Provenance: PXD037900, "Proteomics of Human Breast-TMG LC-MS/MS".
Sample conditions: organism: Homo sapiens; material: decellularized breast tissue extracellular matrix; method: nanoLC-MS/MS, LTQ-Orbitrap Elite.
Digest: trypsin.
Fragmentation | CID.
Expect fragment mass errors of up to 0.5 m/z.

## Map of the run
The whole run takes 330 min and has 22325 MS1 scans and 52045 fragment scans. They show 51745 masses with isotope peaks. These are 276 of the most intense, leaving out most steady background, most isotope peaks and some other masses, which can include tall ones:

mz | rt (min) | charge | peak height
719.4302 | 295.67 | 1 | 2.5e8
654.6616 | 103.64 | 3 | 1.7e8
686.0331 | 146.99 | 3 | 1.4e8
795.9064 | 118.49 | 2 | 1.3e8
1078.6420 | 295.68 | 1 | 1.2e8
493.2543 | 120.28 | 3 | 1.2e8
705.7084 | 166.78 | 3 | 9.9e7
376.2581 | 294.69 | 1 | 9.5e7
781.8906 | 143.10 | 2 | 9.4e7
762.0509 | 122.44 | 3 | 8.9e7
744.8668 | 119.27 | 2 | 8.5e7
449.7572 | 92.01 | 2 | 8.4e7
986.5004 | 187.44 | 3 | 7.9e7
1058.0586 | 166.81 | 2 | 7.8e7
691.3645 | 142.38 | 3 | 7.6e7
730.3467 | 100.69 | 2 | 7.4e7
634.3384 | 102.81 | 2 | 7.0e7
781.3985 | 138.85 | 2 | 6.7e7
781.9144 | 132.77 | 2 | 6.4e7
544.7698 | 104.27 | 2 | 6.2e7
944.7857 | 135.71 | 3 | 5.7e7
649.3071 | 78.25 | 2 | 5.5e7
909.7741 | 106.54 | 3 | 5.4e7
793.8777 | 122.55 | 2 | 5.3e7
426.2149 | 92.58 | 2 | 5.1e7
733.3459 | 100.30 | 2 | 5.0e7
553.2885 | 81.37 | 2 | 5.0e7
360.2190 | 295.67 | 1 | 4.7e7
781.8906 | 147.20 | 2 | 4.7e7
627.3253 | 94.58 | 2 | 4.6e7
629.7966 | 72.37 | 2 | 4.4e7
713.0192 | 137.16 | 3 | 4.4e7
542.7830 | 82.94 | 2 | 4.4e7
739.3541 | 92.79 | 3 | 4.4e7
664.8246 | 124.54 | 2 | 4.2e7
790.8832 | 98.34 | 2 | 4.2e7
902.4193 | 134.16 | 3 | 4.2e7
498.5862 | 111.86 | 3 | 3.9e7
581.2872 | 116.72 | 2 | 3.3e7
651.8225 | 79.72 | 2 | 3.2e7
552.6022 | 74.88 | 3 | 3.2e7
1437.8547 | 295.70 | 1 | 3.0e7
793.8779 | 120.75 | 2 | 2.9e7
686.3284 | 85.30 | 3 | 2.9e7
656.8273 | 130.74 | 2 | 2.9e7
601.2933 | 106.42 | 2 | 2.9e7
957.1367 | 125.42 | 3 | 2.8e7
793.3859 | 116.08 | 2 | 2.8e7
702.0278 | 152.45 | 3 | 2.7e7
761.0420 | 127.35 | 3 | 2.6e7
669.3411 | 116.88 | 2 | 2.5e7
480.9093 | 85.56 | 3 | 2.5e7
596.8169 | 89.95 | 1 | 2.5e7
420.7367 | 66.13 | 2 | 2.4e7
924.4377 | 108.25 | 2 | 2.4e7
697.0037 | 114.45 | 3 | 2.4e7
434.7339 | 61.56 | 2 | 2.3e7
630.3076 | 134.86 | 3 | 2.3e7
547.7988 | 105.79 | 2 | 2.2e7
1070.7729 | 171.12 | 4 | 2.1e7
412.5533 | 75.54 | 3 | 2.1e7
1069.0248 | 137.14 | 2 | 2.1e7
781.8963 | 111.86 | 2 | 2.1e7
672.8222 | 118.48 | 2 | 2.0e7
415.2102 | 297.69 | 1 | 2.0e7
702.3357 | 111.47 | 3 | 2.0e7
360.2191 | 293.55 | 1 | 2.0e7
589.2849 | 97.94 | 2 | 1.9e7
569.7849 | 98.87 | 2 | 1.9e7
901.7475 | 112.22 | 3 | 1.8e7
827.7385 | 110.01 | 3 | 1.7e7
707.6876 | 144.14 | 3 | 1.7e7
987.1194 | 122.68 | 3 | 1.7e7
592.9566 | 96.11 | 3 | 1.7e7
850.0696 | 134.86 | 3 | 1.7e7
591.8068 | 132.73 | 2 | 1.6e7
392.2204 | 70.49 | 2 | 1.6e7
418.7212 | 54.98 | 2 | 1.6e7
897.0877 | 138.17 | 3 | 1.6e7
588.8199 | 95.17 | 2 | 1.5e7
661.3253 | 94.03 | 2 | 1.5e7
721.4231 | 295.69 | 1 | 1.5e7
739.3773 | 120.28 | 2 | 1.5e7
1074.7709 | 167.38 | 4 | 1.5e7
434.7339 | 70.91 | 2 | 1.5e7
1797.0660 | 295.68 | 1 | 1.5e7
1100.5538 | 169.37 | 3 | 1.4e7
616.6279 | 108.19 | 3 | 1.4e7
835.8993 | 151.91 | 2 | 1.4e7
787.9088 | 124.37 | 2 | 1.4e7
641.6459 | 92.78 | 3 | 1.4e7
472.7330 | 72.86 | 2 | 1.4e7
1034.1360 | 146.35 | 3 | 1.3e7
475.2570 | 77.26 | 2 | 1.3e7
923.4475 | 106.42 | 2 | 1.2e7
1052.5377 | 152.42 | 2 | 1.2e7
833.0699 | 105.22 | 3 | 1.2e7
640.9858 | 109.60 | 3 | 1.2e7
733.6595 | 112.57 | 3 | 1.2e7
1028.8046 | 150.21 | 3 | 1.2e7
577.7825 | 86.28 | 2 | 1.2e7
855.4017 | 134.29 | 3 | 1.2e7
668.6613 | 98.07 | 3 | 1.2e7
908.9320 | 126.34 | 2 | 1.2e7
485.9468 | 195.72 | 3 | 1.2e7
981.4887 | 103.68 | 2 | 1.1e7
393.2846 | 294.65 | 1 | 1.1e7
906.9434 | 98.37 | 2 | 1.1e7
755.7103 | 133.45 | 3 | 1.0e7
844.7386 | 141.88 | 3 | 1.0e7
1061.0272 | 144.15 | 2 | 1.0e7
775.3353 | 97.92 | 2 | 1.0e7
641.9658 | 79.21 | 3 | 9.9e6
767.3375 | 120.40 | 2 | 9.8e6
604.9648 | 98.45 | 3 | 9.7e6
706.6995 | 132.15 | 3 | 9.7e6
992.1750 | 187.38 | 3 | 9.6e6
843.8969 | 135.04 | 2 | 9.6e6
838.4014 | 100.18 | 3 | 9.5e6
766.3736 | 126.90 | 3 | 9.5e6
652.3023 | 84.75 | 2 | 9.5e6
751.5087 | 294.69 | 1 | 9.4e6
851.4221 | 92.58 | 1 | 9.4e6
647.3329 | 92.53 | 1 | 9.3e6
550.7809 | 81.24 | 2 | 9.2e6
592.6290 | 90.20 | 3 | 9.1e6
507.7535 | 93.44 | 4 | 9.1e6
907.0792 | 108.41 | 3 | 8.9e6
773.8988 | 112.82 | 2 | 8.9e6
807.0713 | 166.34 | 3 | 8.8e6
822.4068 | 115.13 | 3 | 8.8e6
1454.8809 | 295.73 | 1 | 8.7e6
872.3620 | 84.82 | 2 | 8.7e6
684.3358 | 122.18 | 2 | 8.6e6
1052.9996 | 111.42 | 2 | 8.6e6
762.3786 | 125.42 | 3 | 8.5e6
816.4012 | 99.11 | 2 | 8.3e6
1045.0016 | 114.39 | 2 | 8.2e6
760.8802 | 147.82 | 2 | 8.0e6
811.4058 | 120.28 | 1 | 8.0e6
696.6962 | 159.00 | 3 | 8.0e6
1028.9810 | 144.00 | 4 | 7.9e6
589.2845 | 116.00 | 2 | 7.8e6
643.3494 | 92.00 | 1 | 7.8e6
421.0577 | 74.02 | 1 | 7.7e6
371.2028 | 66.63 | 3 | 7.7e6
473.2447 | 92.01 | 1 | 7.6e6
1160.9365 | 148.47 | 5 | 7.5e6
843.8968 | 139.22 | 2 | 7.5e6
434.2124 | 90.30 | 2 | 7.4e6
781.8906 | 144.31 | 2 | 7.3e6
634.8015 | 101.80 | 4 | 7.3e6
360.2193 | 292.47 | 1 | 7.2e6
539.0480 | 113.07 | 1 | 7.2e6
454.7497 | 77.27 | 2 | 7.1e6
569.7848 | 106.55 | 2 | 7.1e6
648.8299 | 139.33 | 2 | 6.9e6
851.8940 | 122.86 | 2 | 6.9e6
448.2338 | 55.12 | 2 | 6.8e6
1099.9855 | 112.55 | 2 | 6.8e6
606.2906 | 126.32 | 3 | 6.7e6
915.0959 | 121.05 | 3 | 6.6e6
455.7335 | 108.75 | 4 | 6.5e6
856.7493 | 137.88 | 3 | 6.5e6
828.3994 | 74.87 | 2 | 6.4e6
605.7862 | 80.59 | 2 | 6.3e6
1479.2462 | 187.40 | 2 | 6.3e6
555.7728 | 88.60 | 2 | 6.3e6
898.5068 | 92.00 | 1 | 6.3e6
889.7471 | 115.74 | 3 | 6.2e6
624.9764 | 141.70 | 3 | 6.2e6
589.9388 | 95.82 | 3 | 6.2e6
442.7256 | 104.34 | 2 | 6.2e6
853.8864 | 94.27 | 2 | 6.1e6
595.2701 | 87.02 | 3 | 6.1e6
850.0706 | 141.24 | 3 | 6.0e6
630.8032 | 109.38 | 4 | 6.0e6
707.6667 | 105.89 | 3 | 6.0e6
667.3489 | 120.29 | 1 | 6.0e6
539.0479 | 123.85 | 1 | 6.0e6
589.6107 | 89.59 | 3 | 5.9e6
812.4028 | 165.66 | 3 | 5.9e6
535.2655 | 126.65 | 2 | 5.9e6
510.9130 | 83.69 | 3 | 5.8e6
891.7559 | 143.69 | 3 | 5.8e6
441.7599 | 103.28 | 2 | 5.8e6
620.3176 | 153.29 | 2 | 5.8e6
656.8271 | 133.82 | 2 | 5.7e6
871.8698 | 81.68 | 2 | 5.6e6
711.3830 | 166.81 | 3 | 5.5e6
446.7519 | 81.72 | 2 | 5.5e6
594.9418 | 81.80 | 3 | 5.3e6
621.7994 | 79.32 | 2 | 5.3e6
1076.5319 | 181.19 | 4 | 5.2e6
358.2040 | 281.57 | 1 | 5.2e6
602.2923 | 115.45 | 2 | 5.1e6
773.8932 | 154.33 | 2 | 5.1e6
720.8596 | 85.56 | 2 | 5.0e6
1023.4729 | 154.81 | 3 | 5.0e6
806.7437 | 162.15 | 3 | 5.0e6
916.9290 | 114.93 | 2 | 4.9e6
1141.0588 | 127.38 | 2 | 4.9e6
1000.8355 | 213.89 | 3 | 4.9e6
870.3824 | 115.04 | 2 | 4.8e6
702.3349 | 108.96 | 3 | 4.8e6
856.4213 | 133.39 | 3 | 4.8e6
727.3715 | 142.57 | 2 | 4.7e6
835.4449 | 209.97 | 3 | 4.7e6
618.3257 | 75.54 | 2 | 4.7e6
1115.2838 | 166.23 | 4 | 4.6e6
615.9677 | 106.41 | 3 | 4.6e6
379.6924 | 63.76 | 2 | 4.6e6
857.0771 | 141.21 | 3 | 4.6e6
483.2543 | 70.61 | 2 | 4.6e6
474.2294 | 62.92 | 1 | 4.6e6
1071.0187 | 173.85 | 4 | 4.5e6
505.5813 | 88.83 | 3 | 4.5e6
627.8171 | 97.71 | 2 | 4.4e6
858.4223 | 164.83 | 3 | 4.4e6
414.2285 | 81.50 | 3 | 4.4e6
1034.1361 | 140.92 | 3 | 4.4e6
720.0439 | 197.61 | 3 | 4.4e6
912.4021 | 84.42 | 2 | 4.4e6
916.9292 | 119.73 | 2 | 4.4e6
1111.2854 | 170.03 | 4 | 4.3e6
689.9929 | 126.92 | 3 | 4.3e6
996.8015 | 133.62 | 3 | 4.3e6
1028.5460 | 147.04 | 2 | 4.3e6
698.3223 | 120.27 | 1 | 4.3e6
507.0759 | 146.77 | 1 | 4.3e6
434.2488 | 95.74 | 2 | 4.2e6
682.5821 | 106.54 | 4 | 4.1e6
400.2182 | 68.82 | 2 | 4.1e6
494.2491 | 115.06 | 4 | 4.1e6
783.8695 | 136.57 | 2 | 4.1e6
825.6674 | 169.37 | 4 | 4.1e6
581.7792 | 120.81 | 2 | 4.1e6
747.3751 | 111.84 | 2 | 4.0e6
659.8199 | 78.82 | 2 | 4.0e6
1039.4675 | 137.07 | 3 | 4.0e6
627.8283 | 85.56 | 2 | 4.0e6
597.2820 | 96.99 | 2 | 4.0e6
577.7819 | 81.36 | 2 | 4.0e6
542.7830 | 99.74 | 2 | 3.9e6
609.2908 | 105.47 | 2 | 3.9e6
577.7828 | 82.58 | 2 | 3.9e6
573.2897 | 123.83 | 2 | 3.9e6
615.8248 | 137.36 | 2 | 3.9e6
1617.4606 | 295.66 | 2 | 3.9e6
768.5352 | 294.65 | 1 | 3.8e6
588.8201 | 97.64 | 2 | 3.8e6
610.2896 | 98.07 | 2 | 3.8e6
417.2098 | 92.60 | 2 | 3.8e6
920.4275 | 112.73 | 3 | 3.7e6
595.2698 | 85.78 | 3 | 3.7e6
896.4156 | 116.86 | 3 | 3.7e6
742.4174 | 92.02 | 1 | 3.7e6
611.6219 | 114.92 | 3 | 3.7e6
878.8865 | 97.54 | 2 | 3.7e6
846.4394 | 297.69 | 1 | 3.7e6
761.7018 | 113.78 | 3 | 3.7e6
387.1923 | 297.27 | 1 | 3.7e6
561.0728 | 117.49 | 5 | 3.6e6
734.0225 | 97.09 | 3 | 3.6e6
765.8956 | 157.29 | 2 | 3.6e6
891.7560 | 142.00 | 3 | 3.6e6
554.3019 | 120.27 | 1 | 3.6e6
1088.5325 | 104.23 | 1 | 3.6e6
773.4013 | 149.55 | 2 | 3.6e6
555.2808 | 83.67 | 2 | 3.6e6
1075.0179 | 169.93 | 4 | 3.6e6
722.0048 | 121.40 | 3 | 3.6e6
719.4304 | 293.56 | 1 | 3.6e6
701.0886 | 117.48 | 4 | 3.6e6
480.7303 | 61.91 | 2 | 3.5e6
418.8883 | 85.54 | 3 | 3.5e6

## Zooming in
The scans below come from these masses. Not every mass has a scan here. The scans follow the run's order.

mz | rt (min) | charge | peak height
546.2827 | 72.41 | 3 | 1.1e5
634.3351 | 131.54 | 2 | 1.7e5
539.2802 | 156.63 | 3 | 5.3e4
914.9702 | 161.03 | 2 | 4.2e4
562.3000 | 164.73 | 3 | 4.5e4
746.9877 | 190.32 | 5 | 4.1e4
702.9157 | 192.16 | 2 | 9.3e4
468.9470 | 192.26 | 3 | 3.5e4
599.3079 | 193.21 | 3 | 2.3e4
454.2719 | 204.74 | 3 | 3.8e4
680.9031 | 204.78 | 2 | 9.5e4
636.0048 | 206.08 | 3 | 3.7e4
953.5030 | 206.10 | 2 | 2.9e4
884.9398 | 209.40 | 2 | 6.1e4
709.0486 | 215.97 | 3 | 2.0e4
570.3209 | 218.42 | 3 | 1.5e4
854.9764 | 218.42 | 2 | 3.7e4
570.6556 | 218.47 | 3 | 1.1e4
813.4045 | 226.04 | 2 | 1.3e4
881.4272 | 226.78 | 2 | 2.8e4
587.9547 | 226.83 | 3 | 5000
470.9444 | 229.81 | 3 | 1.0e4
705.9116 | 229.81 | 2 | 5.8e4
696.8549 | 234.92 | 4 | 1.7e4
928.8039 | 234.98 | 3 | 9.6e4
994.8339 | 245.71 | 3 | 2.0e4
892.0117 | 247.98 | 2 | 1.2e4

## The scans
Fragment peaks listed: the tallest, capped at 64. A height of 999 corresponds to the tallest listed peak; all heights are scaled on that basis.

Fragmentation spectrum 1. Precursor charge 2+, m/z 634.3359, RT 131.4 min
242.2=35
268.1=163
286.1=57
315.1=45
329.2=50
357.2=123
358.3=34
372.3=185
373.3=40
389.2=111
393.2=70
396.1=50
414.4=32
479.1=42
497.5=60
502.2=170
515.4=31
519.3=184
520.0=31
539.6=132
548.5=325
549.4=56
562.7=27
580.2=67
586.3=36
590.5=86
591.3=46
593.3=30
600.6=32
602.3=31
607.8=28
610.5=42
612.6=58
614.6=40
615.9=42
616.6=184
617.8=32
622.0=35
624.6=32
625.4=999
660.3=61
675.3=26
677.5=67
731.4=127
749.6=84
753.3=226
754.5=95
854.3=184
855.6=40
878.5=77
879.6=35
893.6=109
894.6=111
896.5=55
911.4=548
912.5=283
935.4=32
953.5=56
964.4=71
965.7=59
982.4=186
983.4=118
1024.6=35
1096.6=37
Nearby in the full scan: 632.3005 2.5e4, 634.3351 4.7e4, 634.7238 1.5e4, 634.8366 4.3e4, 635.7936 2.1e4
Peptide call: ATIAGTYAFGPAK (99%)
Marked peaks:
268.1  b3-H2O
286.1  b3
315.1  y3
329.2  a4
357.2  b4
358.3  b4 M+1
372.3  y4
373.3  y4 M+1
396.1  b5-H2O
414.4  b5
502.2  y5-NH3
515.4  b6
519.3  y5
548.5  y11 2+
590.5  y6
625.4  prec-H2O 2+
660.3  b7-H2O
731.4  b8-H2O
749.6  b8
753.3  y7
754.5  y7 M+1
854.3  y8
878.5  b9-H2O
879.6  b9-H2O M+1
896.5  b9
911.4  y9
912.5  y9 M+1
935.4  b10-H2O
953.5  b10
964.4  y10-H2O
982.4  y10
983.4  y10 M+1

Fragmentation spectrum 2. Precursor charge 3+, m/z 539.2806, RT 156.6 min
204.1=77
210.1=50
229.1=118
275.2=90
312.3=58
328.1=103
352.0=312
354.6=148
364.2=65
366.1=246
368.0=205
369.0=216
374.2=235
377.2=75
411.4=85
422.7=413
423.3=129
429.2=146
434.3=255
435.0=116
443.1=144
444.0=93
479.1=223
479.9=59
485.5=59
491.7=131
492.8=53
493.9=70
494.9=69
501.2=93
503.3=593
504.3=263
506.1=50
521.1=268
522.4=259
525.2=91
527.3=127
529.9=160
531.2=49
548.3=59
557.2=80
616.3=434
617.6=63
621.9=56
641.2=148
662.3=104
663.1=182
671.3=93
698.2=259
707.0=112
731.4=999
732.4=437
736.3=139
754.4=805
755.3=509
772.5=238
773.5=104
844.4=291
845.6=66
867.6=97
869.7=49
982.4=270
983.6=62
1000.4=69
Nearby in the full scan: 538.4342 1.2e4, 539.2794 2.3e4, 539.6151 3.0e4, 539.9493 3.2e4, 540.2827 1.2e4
Peptide call: EAFHSSILDIEVAGK (99%)
Marked peaks:
204.1  y2
275.2  y3
366.1  y7 2+
374.2  y4
422.7  y8 2+
434.3  b8-H2O 2+
443.1  b8 2+
491.7  b9-H2O 2+
501.2  b9 2+
503.3  y5
504.3  y5 M+1
548.3  b10-H2O 2+
616.3  y6
621.9  b11 2+
641.2  b6-H2O
662.3  b12-H2O 2+
671.3  b12 2+
707.0  b13 2+
731.4  y7
732.4  y7 M+1
754.4  b7-H2O
755.3  b7-H2O M+1
772.5  b7
773.5  b7 M+1
844.4  y8
845.6  y8 M+1
1000.4  b9

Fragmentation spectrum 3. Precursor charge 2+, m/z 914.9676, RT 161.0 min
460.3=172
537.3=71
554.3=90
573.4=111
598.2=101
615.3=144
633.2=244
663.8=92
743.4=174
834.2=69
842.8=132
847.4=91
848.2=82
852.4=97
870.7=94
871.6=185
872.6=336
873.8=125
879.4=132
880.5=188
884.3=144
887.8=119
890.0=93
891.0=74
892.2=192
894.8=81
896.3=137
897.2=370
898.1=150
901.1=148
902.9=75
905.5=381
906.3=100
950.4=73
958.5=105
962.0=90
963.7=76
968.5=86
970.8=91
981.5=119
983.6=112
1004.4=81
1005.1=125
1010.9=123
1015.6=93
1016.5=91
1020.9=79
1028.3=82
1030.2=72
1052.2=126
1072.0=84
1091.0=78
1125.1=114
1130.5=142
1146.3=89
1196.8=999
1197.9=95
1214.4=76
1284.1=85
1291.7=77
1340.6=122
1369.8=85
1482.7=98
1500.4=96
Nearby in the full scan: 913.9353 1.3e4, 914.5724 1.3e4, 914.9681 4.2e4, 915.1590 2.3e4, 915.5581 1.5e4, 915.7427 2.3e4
Peptide call: SANDTGSPEVQVALLTAR (99%)
Marked peaks:
460.3  y4
573.4  y5
615.3  b7-H2O
633.2  b7
743.4  y7
871.6  y8
905.5  prec-H2O 2+
958.5  b10
970.8  y9
1196.8  y11
1197.9  y11 M+1
1340.6  y13
1369.8  b14
1482.7  b15

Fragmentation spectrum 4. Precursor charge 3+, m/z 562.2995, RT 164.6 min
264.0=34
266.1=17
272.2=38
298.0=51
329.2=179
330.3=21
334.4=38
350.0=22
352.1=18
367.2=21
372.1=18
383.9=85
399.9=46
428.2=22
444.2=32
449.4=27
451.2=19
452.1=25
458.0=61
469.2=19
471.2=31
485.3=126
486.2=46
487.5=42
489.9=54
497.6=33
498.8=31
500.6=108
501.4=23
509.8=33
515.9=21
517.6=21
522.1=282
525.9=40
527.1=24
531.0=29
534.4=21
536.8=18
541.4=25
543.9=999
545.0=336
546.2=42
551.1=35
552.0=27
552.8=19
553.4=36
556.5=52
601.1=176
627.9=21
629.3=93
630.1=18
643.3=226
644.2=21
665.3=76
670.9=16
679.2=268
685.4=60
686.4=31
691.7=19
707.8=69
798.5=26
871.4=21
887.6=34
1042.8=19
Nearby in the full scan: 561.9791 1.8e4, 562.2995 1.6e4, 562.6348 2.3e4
Peptide call: RGGSWVPFIEAGVGPR (99%)
Marked peaks:
272.2  y2
329.2  y3
399.9  y8 2+
428.2  y4
485.3  y5
486.2  y5 M+1
500.6  b9 2+
522.1  y10 2+
601.1  b11 2+
629.3  b12 2+
643.3  b6
644.2  b6 M+1
679.2  b13 2+
685.4  y7
686.4  y7 M+1
798.5  y8
887.6  b8

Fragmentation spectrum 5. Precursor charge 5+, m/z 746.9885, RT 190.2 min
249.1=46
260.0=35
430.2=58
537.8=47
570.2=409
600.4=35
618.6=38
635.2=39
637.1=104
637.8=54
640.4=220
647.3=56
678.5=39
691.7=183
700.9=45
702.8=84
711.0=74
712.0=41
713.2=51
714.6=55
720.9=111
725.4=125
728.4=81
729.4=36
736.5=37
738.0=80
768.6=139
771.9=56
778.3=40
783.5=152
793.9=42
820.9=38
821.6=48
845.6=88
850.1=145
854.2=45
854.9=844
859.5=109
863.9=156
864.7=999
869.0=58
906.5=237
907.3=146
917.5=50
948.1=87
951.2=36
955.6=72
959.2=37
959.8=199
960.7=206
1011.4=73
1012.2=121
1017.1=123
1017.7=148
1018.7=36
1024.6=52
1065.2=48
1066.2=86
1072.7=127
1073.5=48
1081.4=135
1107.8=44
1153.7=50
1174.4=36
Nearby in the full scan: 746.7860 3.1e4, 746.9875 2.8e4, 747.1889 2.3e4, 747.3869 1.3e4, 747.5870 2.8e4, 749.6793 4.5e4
Peptide call: YLGPEVPREDLIWQDPLPTATHKPTEADIADLK selected as M+2 (90%)
Marked peaks:
249.1  a2
570.2  y16 3+
640.4  y18 3+
728.4  y7-NH3 or a7
845.6  y16-H2O 2+
854.9  y16 2+
906.5  b15 2+
959.8  y18 2+
1011.4  b17 2+
1017.1  y19 2+
1072.7  y10
1073.5  y10 M+1
1081.4  y20 2+
1174.4  y21 2+

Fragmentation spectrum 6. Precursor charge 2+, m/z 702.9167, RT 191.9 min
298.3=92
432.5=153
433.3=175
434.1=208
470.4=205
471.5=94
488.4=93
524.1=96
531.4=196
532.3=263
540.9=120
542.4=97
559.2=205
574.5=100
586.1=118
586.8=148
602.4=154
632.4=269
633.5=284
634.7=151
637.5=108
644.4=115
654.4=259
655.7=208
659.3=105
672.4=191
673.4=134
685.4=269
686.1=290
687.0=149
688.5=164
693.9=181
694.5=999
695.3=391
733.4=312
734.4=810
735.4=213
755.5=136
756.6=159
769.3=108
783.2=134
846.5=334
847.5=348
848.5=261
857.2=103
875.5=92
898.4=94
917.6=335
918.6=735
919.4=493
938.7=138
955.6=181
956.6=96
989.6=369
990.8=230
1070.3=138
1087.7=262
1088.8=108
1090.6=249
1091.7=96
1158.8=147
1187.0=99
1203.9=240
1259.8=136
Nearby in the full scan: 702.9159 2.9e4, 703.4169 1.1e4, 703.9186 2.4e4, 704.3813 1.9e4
Peptide call: TTLTAAITTVLATK (90%)
Marked peaks:
298.3  b3-H2O
432.5  y4
470.4  b5-H2O
488.4  b5
531.4  y5
559.2  b6
632.4  y6
654.4  b7-H2O
672.4  b7
693.9  prec-H2O 2+
733.4  y7
755.5  b8-H2O
846.5  y8
917.6  y9
955.6  b10-H2O
956.6  b10-H2O M+1

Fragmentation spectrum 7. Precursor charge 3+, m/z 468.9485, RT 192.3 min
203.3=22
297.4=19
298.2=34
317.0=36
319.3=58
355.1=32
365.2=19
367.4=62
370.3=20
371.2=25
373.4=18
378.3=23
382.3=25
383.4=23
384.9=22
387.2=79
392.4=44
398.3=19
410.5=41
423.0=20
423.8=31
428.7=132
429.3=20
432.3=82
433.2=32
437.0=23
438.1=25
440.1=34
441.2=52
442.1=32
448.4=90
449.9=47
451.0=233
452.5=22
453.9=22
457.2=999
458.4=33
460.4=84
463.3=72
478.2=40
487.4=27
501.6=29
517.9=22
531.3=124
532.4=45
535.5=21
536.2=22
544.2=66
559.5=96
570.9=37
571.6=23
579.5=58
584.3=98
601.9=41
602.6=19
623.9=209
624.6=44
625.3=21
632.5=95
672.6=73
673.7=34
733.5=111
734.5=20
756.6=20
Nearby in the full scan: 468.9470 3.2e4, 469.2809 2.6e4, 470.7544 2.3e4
Same neutral mass as scan 6, at another charge and at about the same time. Shared peaks include scan 6's b6, y4, y5, y6 and y7.
Peptide call: TTLTAAITTVLATK (99%)
Marked peaks:
203.3  b2
319.3  y3
428.7  b9-H2O 2+
432.3  y4
433.2  y4 M+1
460.4  a5
531.3  y5
532.4  y5 M+1
559.5  b6
632.5  y6
733.5  y7
734.5  y7 M+1

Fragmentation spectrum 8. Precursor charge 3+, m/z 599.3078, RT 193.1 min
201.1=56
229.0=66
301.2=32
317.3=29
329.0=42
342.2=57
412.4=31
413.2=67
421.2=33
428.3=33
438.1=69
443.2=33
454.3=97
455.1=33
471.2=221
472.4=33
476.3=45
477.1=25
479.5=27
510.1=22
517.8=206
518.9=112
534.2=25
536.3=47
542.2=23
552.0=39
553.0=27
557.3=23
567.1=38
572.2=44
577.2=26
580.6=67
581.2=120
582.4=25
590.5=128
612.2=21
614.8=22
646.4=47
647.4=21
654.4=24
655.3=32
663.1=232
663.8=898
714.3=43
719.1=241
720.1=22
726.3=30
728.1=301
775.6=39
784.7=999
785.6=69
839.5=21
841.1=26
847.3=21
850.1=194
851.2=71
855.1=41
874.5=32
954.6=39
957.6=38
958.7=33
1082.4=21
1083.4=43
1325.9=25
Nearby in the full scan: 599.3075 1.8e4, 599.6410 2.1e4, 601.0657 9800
Peptide call: PMLEPSALDQLFHAAR (99%)
Marked peaks:
201.1  a2
317.3  y3
342.2  b3
454.3  y4
455.1  y4 M+1
471.2  b4
614.8  y11 2+
655.3  b6
663.8  y12 2+
714.3  y6
719.1  y13-H2O 2+
726.3  b7
728.1  y13 2+
784.7  y14 2+
839.5  b8
850.1  y15 2+
954.6  b9
957.6  y8
1082.4  b10

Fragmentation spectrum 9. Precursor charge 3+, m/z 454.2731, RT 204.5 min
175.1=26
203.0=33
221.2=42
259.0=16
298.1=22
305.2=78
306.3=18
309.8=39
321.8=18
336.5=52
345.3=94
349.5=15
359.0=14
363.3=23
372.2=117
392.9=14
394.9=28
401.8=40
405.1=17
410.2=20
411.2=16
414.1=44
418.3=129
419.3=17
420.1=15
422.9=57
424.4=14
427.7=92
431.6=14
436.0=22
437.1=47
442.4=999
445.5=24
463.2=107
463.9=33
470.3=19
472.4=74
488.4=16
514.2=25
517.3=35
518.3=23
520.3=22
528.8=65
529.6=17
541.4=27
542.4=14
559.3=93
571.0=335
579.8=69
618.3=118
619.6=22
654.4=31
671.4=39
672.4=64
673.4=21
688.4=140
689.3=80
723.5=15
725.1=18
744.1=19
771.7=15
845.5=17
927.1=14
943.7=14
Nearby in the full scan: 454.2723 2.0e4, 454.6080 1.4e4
Peptide call: TTLTAAIATVLSAK (99%)
Marked peaks:
175.1  a2
203.0  b2
298.1  b3-H2O
305.2  y3
309.8  y6 2+
345.3  y7 2+
363.3  b8-H2O 2+
372.2  b8 2+
401.8  y8 2+
418.3  y4
419.3  y4 M+1
422.9  b9 2+
463.2  b10-H2O 2+
472.4  b10 2+
517.3  y5
528.8  b11 2+
541.4  b6-H2O
559.3  b6
571.0  y12-H2O 2+
579.8  y12 2+
618.3  y6
671.4  y7-H2O
672.4  b7
673.4  b7 M+1

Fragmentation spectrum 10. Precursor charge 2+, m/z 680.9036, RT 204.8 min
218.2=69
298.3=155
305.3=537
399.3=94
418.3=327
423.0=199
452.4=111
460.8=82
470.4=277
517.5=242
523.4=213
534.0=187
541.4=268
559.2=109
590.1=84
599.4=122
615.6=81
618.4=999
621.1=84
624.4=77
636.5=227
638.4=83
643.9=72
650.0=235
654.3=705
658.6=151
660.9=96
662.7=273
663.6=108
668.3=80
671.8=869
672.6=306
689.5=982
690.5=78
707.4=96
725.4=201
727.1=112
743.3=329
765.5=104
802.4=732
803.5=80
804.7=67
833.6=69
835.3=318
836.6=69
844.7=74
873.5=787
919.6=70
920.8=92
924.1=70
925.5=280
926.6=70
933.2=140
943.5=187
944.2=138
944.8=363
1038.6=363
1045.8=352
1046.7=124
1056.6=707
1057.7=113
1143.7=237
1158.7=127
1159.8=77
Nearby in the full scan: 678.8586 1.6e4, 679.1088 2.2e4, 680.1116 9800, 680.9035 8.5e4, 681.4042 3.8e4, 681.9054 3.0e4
Same neutral mass as scan 9, in a different charge state and at about the same time. Recurring here: that scan's b6, y3, y4, y5 and y6.
Peptide call: TTLTAAIATVLSAK (99%)
Marked peaks:
218.2  y2
298.3  b3-H2O
305.3  y3
399.3  b4-H2O
418.3  y4
470.4  b5-H2O
517.5  y5
523.4  y11 2+
541.4  b6-H2O
559.2  b6
618.4  y6
654.3  b7-H2O
671.8  prec-H2O 2+
689.5  y7
690.5  y7 M+1
725.4  b8-H2O
743.3  b8
802.4  y8
803.5  y8 M+1
844.7  b9
873.5  y9
925.5  b10-H2O
943.5  b10
944.8  y10
1038.6  b11-H2O
1045.8  y11
1046.7  y11 M+1
1056.6  b11
1057.7  b11 M+1
1143.7  b12
1158.7  y12
1159.8  y12 M+1

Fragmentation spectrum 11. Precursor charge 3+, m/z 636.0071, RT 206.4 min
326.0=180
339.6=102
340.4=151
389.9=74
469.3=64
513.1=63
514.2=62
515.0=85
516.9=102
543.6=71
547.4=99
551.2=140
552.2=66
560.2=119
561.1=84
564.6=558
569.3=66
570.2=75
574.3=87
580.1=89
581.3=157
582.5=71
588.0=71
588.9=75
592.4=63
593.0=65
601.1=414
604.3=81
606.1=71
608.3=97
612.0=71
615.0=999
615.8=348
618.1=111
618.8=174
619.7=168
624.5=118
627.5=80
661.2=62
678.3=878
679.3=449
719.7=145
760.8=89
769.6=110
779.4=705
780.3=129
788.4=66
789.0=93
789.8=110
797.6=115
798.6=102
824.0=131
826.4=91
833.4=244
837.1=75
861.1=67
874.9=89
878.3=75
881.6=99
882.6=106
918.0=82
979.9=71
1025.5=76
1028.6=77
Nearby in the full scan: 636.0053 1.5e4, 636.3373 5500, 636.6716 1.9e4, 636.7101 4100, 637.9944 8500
Peptide call: AAVAGVDALLFVTPEYNR (99%)
Marked peaks:
469.3  b6
515.0  b11 2+
564.6  b12 2+
581.3  y4
582.5  y4 M+1
615.0  b13 2+
678.3  y5
679.3  y5 M+1
719.7  y12 2+
779.4  y6
780.3  y6 M+1
797.6  y14 2+
833.4  y15 2+
878.3  y7
881.6  b10
882.6  y16 2+
918.0  y17 2+
1025.5  y8
1028.6  b11

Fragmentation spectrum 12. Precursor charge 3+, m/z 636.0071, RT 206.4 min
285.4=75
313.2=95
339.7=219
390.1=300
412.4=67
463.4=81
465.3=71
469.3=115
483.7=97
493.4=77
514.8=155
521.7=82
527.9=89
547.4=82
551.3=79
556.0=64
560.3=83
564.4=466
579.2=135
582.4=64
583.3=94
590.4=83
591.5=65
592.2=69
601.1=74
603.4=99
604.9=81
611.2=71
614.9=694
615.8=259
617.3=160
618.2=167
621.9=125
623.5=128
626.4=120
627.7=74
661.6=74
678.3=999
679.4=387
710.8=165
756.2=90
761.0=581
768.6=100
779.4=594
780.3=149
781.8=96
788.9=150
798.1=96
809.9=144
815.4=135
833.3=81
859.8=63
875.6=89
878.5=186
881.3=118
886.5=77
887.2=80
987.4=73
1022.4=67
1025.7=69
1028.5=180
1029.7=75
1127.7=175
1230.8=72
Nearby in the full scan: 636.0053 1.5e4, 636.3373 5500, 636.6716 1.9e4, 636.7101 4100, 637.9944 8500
Same precursor as scan 11 and at about the same time. Recurring here: scan 11's b11 2+, b12 2+, b13 2+, y5, y6, y7, y8 and y15 2+.
Peptide call: AAVAGVDALLFVTPEYNR (99%)
Marked peaks:
313.2  b4
339.7  y5 2+
469.3  b6
514.8  b11 2+
564.4  b12 2+
614.9  b13 2+
626.4  y10 2+
678.3  y5
679.4  y5 M+1
779.4  y6
780.3  y6 M+1
809.9  b16 2+
833.3  y15 2+
878.5  y7
1025.7  y8
1028.5  b11
1029.7  b11 M+1
1127.7  b12

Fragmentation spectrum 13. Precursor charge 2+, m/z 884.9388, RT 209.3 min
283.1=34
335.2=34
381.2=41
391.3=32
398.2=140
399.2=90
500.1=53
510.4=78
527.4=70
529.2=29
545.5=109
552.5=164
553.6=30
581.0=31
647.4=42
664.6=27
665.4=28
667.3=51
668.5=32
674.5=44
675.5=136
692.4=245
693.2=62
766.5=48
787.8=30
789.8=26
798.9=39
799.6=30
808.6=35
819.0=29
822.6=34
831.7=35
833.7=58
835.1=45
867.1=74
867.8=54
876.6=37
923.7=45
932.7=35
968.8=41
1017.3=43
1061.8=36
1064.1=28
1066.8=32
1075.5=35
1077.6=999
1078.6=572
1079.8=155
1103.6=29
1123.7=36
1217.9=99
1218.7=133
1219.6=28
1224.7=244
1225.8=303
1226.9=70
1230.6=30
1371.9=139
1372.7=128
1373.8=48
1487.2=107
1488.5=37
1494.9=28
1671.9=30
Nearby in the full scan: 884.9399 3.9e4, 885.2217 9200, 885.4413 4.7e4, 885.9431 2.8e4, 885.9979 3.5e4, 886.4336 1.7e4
Peptide call: PGQDFFPLTVDYLEK (99%)
Marked peaks:
283.1  b3
381.2  b4-NH3
398.2  b4
527.4  b5-H2O
545.5  b5
552.5  y4
553.6  y4 M+1
667.3  y5
674.5  b6-H2O
675.5  b6-NH3
692.4  b6
693.2  b6 M+1
766.5  y6
1077.6  y9
1078.6  y9 M+1
1217.9  b11
1224.7  y10
1371.9  y11
1487.2  y12
1671.9  y14

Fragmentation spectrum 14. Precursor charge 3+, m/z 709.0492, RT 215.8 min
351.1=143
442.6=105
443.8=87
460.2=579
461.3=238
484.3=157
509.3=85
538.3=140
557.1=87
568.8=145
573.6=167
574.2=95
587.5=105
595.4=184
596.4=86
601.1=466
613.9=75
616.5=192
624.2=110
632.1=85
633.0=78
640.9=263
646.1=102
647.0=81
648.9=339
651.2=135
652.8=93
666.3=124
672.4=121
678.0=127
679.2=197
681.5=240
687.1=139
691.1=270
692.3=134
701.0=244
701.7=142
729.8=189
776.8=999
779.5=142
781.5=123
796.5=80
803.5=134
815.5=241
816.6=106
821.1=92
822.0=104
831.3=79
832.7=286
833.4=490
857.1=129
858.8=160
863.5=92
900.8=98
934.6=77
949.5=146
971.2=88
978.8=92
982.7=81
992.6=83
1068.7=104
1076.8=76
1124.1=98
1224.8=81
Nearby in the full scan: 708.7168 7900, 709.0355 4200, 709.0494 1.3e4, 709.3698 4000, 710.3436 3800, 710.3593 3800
Peptide call: AIGLEPALNMIVSGNAIPSEK selected as M+1 (50%)
Marked peaks:
460.2  y4
461.3  y4 M+1
484.3  b5
776.8  b16 2+
815.5  y8
816.6  y8 M+1
821.1  y16 2+
833.4  b17 2+

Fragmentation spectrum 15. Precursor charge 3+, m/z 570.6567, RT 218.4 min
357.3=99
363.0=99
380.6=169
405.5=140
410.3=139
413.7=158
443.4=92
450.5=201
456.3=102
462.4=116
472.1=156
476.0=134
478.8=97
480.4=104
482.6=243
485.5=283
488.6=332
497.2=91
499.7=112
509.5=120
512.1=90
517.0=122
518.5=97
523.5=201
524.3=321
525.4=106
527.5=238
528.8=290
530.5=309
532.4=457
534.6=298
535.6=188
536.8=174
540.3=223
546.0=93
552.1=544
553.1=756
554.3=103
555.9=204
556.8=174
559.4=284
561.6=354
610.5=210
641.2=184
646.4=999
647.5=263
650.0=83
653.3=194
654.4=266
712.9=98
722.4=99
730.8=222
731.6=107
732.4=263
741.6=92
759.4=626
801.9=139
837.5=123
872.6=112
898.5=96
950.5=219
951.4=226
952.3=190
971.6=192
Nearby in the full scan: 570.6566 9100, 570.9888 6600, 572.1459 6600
Peptide call: TFQLYSPLLASIEVK selected as M+1 (99%)
Marked peaks:
380.6  y7 2+
476.0  b8 2+
485.5  y9 2+
488.6  y4
528.8  y10 2+
532.4  b9 2+
610.5  y11 2+
646.4  y6
647.5  y6 M+1
653.3  b5
732.4  b13 2+
759.4  y7
837.5  b7
872.6  y8
950.5  b8

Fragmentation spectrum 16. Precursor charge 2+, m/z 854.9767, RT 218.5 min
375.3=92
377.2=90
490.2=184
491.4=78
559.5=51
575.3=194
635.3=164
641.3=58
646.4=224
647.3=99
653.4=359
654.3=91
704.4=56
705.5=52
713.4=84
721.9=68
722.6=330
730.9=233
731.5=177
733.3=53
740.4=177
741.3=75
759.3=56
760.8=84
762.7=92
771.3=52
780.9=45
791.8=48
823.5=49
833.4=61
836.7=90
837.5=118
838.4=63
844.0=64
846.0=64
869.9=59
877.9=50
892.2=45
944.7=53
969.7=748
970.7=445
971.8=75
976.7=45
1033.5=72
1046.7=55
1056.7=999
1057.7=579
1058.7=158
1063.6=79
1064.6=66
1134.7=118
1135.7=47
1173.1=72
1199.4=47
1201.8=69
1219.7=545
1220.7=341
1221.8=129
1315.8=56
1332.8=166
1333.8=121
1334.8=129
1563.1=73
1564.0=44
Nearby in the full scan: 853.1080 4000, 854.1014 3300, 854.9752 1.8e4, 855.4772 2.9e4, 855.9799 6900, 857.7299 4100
Peptide call: TFQLYSPLLASIEVK (99%)
Marked peaks:
375.3  y3
377.2  b3
490.2  b4
491.4  b4 M+1
575.3  y5
635.3  b5-H2O
646.4  y6
647.3  y6 M+1
653.4  b5
654.3  b5 M+1
721.9  y13-H2O 2+
730.9  y13 2+
740.4  b6
741.3  b6 M+1
837.5  b7
838.4  b7 M+1
846.0  prec-H2O 2+
969.7  y9
970.7  y9 M+1
1046.7  b9-NH3
1056.7  y10
1057.7  y10 M+1
1063.6  b9
1064.6  b9 M+1
1134.7  b10
1135.7  b10 M+1
1201.8  y11-H2O
1219.7  y11
1220.7  y11 M+1
1315.8  y12-NH3
1332.8  y12
1333.8  y12 M+1
1334.8  b12

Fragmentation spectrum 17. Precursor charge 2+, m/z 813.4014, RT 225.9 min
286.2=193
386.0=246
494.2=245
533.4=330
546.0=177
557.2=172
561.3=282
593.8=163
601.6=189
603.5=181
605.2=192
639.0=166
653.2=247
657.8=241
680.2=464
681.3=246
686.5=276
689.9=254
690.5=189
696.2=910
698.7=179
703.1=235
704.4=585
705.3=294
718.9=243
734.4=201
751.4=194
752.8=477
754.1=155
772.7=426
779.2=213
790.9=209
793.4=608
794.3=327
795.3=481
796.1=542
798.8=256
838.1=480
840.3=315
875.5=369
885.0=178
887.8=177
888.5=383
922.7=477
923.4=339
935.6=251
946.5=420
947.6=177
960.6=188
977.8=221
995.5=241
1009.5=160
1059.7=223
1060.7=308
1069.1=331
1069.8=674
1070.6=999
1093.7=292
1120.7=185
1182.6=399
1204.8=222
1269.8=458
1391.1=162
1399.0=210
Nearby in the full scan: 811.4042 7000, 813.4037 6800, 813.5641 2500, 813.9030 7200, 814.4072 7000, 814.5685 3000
Peptide call: LDGASLFELFEQEK (99%)
Marked peaks:
286.2  b3
533.4  y4
557.2  b6
680.2  y5
681.3  y5 M+1
686.5  b7-H2O
704.4  b7
705.3  b7 M+1
793.4  y6
794.3  y6 M+1
922.7  y7
946.5  b9
947.6  b9 M+1
1069.8  y8
1093.7  b10
1182.6  y9
1204.8  b11-H2O
1269.8  y10

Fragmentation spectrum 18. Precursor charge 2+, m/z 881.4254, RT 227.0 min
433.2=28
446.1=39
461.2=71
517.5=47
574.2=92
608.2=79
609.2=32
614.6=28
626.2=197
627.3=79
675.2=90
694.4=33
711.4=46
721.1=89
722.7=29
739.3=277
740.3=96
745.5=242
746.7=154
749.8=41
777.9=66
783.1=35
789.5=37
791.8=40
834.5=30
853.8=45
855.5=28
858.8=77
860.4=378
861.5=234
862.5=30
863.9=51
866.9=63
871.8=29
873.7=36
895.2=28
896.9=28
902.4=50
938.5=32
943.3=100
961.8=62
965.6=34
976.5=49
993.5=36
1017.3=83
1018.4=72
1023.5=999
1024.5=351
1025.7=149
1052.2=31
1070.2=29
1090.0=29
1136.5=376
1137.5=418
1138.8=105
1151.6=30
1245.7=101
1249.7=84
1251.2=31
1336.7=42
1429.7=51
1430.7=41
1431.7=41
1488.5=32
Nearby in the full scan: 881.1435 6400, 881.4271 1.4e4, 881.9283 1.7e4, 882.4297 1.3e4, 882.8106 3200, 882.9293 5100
Peptide call: YDFSLIYDPMAIASR (99%)
Marked peaks:
446.1  y4
608.2  b5-H2O
609.2  b5-H2O M+1
626.2  b5
627.3  b5 M+1
711.4  a6
721.1  b6-H2O
739.3  b6
740.3  b6 M+1
745.5  y7
860.4  y8
861.5  y8 M+1
902.4  b7
1017.3  b8
1023.5  y9
1024.5  y9 M+1
1136.5  y10
1245.7  b10
1249.7  y11
1336.7  y12
1429.7  b12
1430.7  b12 M+1

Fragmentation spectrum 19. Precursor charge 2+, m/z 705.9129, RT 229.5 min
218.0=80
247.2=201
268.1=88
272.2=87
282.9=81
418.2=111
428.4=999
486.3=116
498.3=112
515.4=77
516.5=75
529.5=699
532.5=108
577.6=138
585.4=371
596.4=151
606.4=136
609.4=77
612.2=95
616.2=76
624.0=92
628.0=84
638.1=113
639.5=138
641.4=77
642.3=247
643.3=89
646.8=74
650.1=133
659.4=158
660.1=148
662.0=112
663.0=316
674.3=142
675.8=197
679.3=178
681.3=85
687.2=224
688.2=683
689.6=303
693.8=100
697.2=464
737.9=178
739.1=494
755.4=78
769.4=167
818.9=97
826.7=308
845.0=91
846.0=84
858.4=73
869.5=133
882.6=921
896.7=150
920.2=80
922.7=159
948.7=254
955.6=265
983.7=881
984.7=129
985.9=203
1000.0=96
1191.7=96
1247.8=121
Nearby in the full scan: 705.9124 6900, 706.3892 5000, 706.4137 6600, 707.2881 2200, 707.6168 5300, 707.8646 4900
Peptide call: DAADLVALLTPIAK (99%)
Marked peaks:
218.0  y2
428.4  y4
486.3  b5
529.5  y5
577.6  y11 2+
585.4  b6
697.2  prec-H2O 2+
755.4  y7
769.4  b8
826.7  y8
882.6  b9
983.7  b10
984.7  b10 M+1

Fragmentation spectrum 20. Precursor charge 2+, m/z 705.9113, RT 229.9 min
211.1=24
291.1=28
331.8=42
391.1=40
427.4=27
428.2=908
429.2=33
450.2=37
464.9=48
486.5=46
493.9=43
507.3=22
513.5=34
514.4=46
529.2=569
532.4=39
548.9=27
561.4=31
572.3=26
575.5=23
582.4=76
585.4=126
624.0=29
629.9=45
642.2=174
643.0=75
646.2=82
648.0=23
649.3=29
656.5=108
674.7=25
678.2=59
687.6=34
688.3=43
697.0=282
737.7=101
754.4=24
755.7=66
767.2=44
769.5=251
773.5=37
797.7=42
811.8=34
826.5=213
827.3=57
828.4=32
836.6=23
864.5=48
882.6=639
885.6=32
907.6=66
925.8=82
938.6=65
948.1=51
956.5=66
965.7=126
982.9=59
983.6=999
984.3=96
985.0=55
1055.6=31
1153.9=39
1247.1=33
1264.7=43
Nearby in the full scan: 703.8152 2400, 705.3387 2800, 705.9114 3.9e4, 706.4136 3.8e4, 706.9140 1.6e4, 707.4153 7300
The same precursor as scan 19 and at about the same time. Recurring here: scan 19's b6, b8, b9, b10, y4, y5, y7 and y8.
Peptide call: DAADLVALLTPIAK (99%)
Marked peaks:
428.2  y4
429.2  y4 M+1
486.5  b5
529.2  y5
585.4  b6
642.2  y6
656.5  b7
697.0  prec-H2O 2+
737.7  y7-H2O
755.7  y7
769.5  b8
826.5  y8
827.3  y8 M+1
864.5  b9-H2O
882.6  b9
907.6  y9-H2O
925.8  y9
965.7  b10-H2O
983.6  b10
1153.9  y11
1264.7  b13

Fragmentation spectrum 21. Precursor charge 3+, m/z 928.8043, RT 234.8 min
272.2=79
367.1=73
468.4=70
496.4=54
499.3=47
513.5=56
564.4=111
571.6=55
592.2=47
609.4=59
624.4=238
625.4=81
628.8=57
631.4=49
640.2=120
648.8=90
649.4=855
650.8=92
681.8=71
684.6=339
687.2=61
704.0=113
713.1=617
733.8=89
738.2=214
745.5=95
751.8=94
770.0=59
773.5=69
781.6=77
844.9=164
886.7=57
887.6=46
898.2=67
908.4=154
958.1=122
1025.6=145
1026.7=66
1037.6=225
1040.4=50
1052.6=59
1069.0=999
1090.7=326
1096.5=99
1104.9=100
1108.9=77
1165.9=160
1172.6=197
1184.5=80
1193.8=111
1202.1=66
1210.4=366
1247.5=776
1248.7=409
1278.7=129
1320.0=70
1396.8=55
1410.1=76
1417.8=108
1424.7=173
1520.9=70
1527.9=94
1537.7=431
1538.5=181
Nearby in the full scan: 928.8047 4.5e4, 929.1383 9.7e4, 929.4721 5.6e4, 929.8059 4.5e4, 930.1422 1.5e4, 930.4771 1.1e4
Peptide call: LAGPQAAEGMVASLAGLPLEQMPGGAGYK (90%)
Marked peaks:
367.1  y3
609.4  b7
624.4  y12 2+
631.4  y7-H2O
648.8  b14 2+
649.4  y7
684.6  b15 2+
704.0  b16-H2O 2+
713.1  b16 2+
738.2  b8
844.9  y17 2+
908.4  y9
1025.6  b11
1026.7  b11 M+1
1037.6  y10
1069.0  b22 2+
1096.5  b12
1247.5  y12
1248.7  y12 M+1
1278.7  b14-H2O
1320.0  b28 2+
1417.8  y14
1424.7  b16
1537.7  b17

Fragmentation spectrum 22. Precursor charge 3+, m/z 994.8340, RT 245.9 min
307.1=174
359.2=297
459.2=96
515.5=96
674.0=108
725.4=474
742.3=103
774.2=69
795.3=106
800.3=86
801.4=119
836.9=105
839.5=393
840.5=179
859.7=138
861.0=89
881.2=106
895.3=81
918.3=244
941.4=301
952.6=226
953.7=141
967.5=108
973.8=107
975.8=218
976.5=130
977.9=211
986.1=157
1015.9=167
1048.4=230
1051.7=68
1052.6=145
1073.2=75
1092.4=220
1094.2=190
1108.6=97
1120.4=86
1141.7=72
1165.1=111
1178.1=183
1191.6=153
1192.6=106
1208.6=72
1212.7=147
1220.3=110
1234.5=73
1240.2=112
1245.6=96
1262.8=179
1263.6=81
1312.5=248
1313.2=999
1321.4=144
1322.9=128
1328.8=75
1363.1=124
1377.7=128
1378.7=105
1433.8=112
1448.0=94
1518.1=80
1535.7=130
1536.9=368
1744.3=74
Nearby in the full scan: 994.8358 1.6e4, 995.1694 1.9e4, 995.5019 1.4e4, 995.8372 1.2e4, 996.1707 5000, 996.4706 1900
Peptide call: ITPIEDMPYMADGTPADIVLNPLGVPSR (90%)
Marked peaks:
359.2  y3
515.5  y5
725.4  y7
800.3  b7
839.5  y8
840.5  y8 M+1
861.0  y17 2+
952.6  y9
953.7  y9 M+1
1015.9  b19 2+
1051.7  y10
1092.4  y21 2+
1178.1  b22 2+
1191.6  b10
1192.6  b10 M+1
1262.8  y12-NH3
1263.6  y12-NH3 M+1
1377.7  b12
1378.7  b12 M+1
1535.7  b14

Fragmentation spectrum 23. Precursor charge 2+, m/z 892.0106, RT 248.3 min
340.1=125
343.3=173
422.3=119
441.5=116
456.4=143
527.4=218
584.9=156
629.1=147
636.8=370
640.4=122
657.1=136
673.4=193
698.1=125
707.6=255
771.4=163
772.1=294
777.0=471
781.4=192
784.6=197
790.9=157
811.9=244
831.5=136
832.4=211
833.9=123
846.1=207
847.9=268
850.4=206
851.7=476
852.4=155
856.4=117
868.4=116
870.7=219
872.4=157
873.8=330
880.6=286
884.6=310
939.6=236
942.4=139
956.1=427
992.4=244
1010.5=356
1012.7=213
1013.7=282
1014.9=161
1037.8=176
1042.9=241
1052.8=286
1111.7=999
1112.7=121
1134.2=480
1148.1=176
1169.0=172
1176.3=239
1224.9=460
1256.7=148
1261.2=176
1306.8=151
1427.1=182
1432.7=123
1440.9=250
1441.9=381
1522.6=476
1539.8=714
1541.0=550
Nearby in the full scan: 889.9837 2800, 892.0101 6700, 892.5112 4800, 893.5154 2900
Peptide call: SGSVDLIVIDSVAALVPK (99%)
Marked peaks:
343.3  y3
456.4  y4
527.4  y5
771.4  b8
784.6  y8
884.6  b9
1012.7  y10
1111.7  y11
1112.7  y11 M+1
1224.9  y12
1256.7  b13
1440.9  b15
1539.8  b16
1541.0  b16 M+1

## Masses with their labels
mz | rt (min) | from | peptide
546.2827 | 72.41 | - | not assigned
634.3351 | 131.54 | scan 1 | ATIAGTYAFGPAK
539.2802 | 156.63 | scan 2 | EAFHSSILDIEVAGK
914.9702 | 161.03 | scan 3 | SANDTGSPEVQVALLTAR
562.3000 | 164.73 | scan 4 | RGGSWVPFIEAGVGPR
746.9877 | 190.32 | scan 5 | YLGPEVPREDLIWQDPLPTATHKPTEADIADLK selected as M+2
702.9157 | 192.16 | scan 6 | TTLTAAITTVLATK
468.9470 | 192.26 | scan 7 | TTLTAAITTVLATK
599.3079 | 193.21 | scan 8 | PMLEPSALDQLFHAAR
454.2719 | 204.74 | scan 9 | TTLTAAIATVLSAK
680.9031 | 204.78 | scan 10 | TTLTAAIATVLSAK
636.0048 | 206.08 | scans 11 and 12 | AAVAGVDALLFVTPEYNR
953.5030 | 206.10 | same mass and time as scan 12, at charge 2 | AAVAGVDALLFVTPEYNR
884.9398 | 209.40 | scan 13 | PGQDFFPLTVDYLEK
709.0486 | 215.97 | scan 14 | AIGLEPALNMIVSGNAIPSEK selected as M+1 (uncertain)
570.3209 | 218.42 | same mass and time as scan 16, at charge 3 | TFQLYSPLLASIEVK
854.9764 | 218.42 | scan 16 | TFQLYSPLLASIEVK
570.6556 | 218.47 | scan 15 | TFQLYSPLLASIEVK selected as M+1
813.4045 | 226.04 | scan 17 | LDGASLFELFEQEK
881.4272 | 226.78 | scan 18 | YDFSLIYDPMAIASR
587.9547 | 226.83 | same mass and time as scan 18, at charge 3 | YDFSLIYDPMAIASR
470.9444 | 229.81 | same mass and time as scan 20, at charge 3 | DAADLVALLTPIAK
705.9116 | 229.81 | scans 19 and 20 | DAADLVALLTPIAK
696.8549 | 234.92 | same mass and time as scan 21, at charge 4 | LAGPQAAEGMVASLAGLPLEQMPGGAGYK
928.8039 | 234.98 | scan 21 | LAGPQAAEGMVASLAGLPLEQMPGGAGYK
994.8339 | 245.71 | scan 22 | ITPIEDMPYMADGTPADIVLNPLGVPSR
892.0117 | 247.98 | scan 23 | SGSVDLIVIDSVAALVPK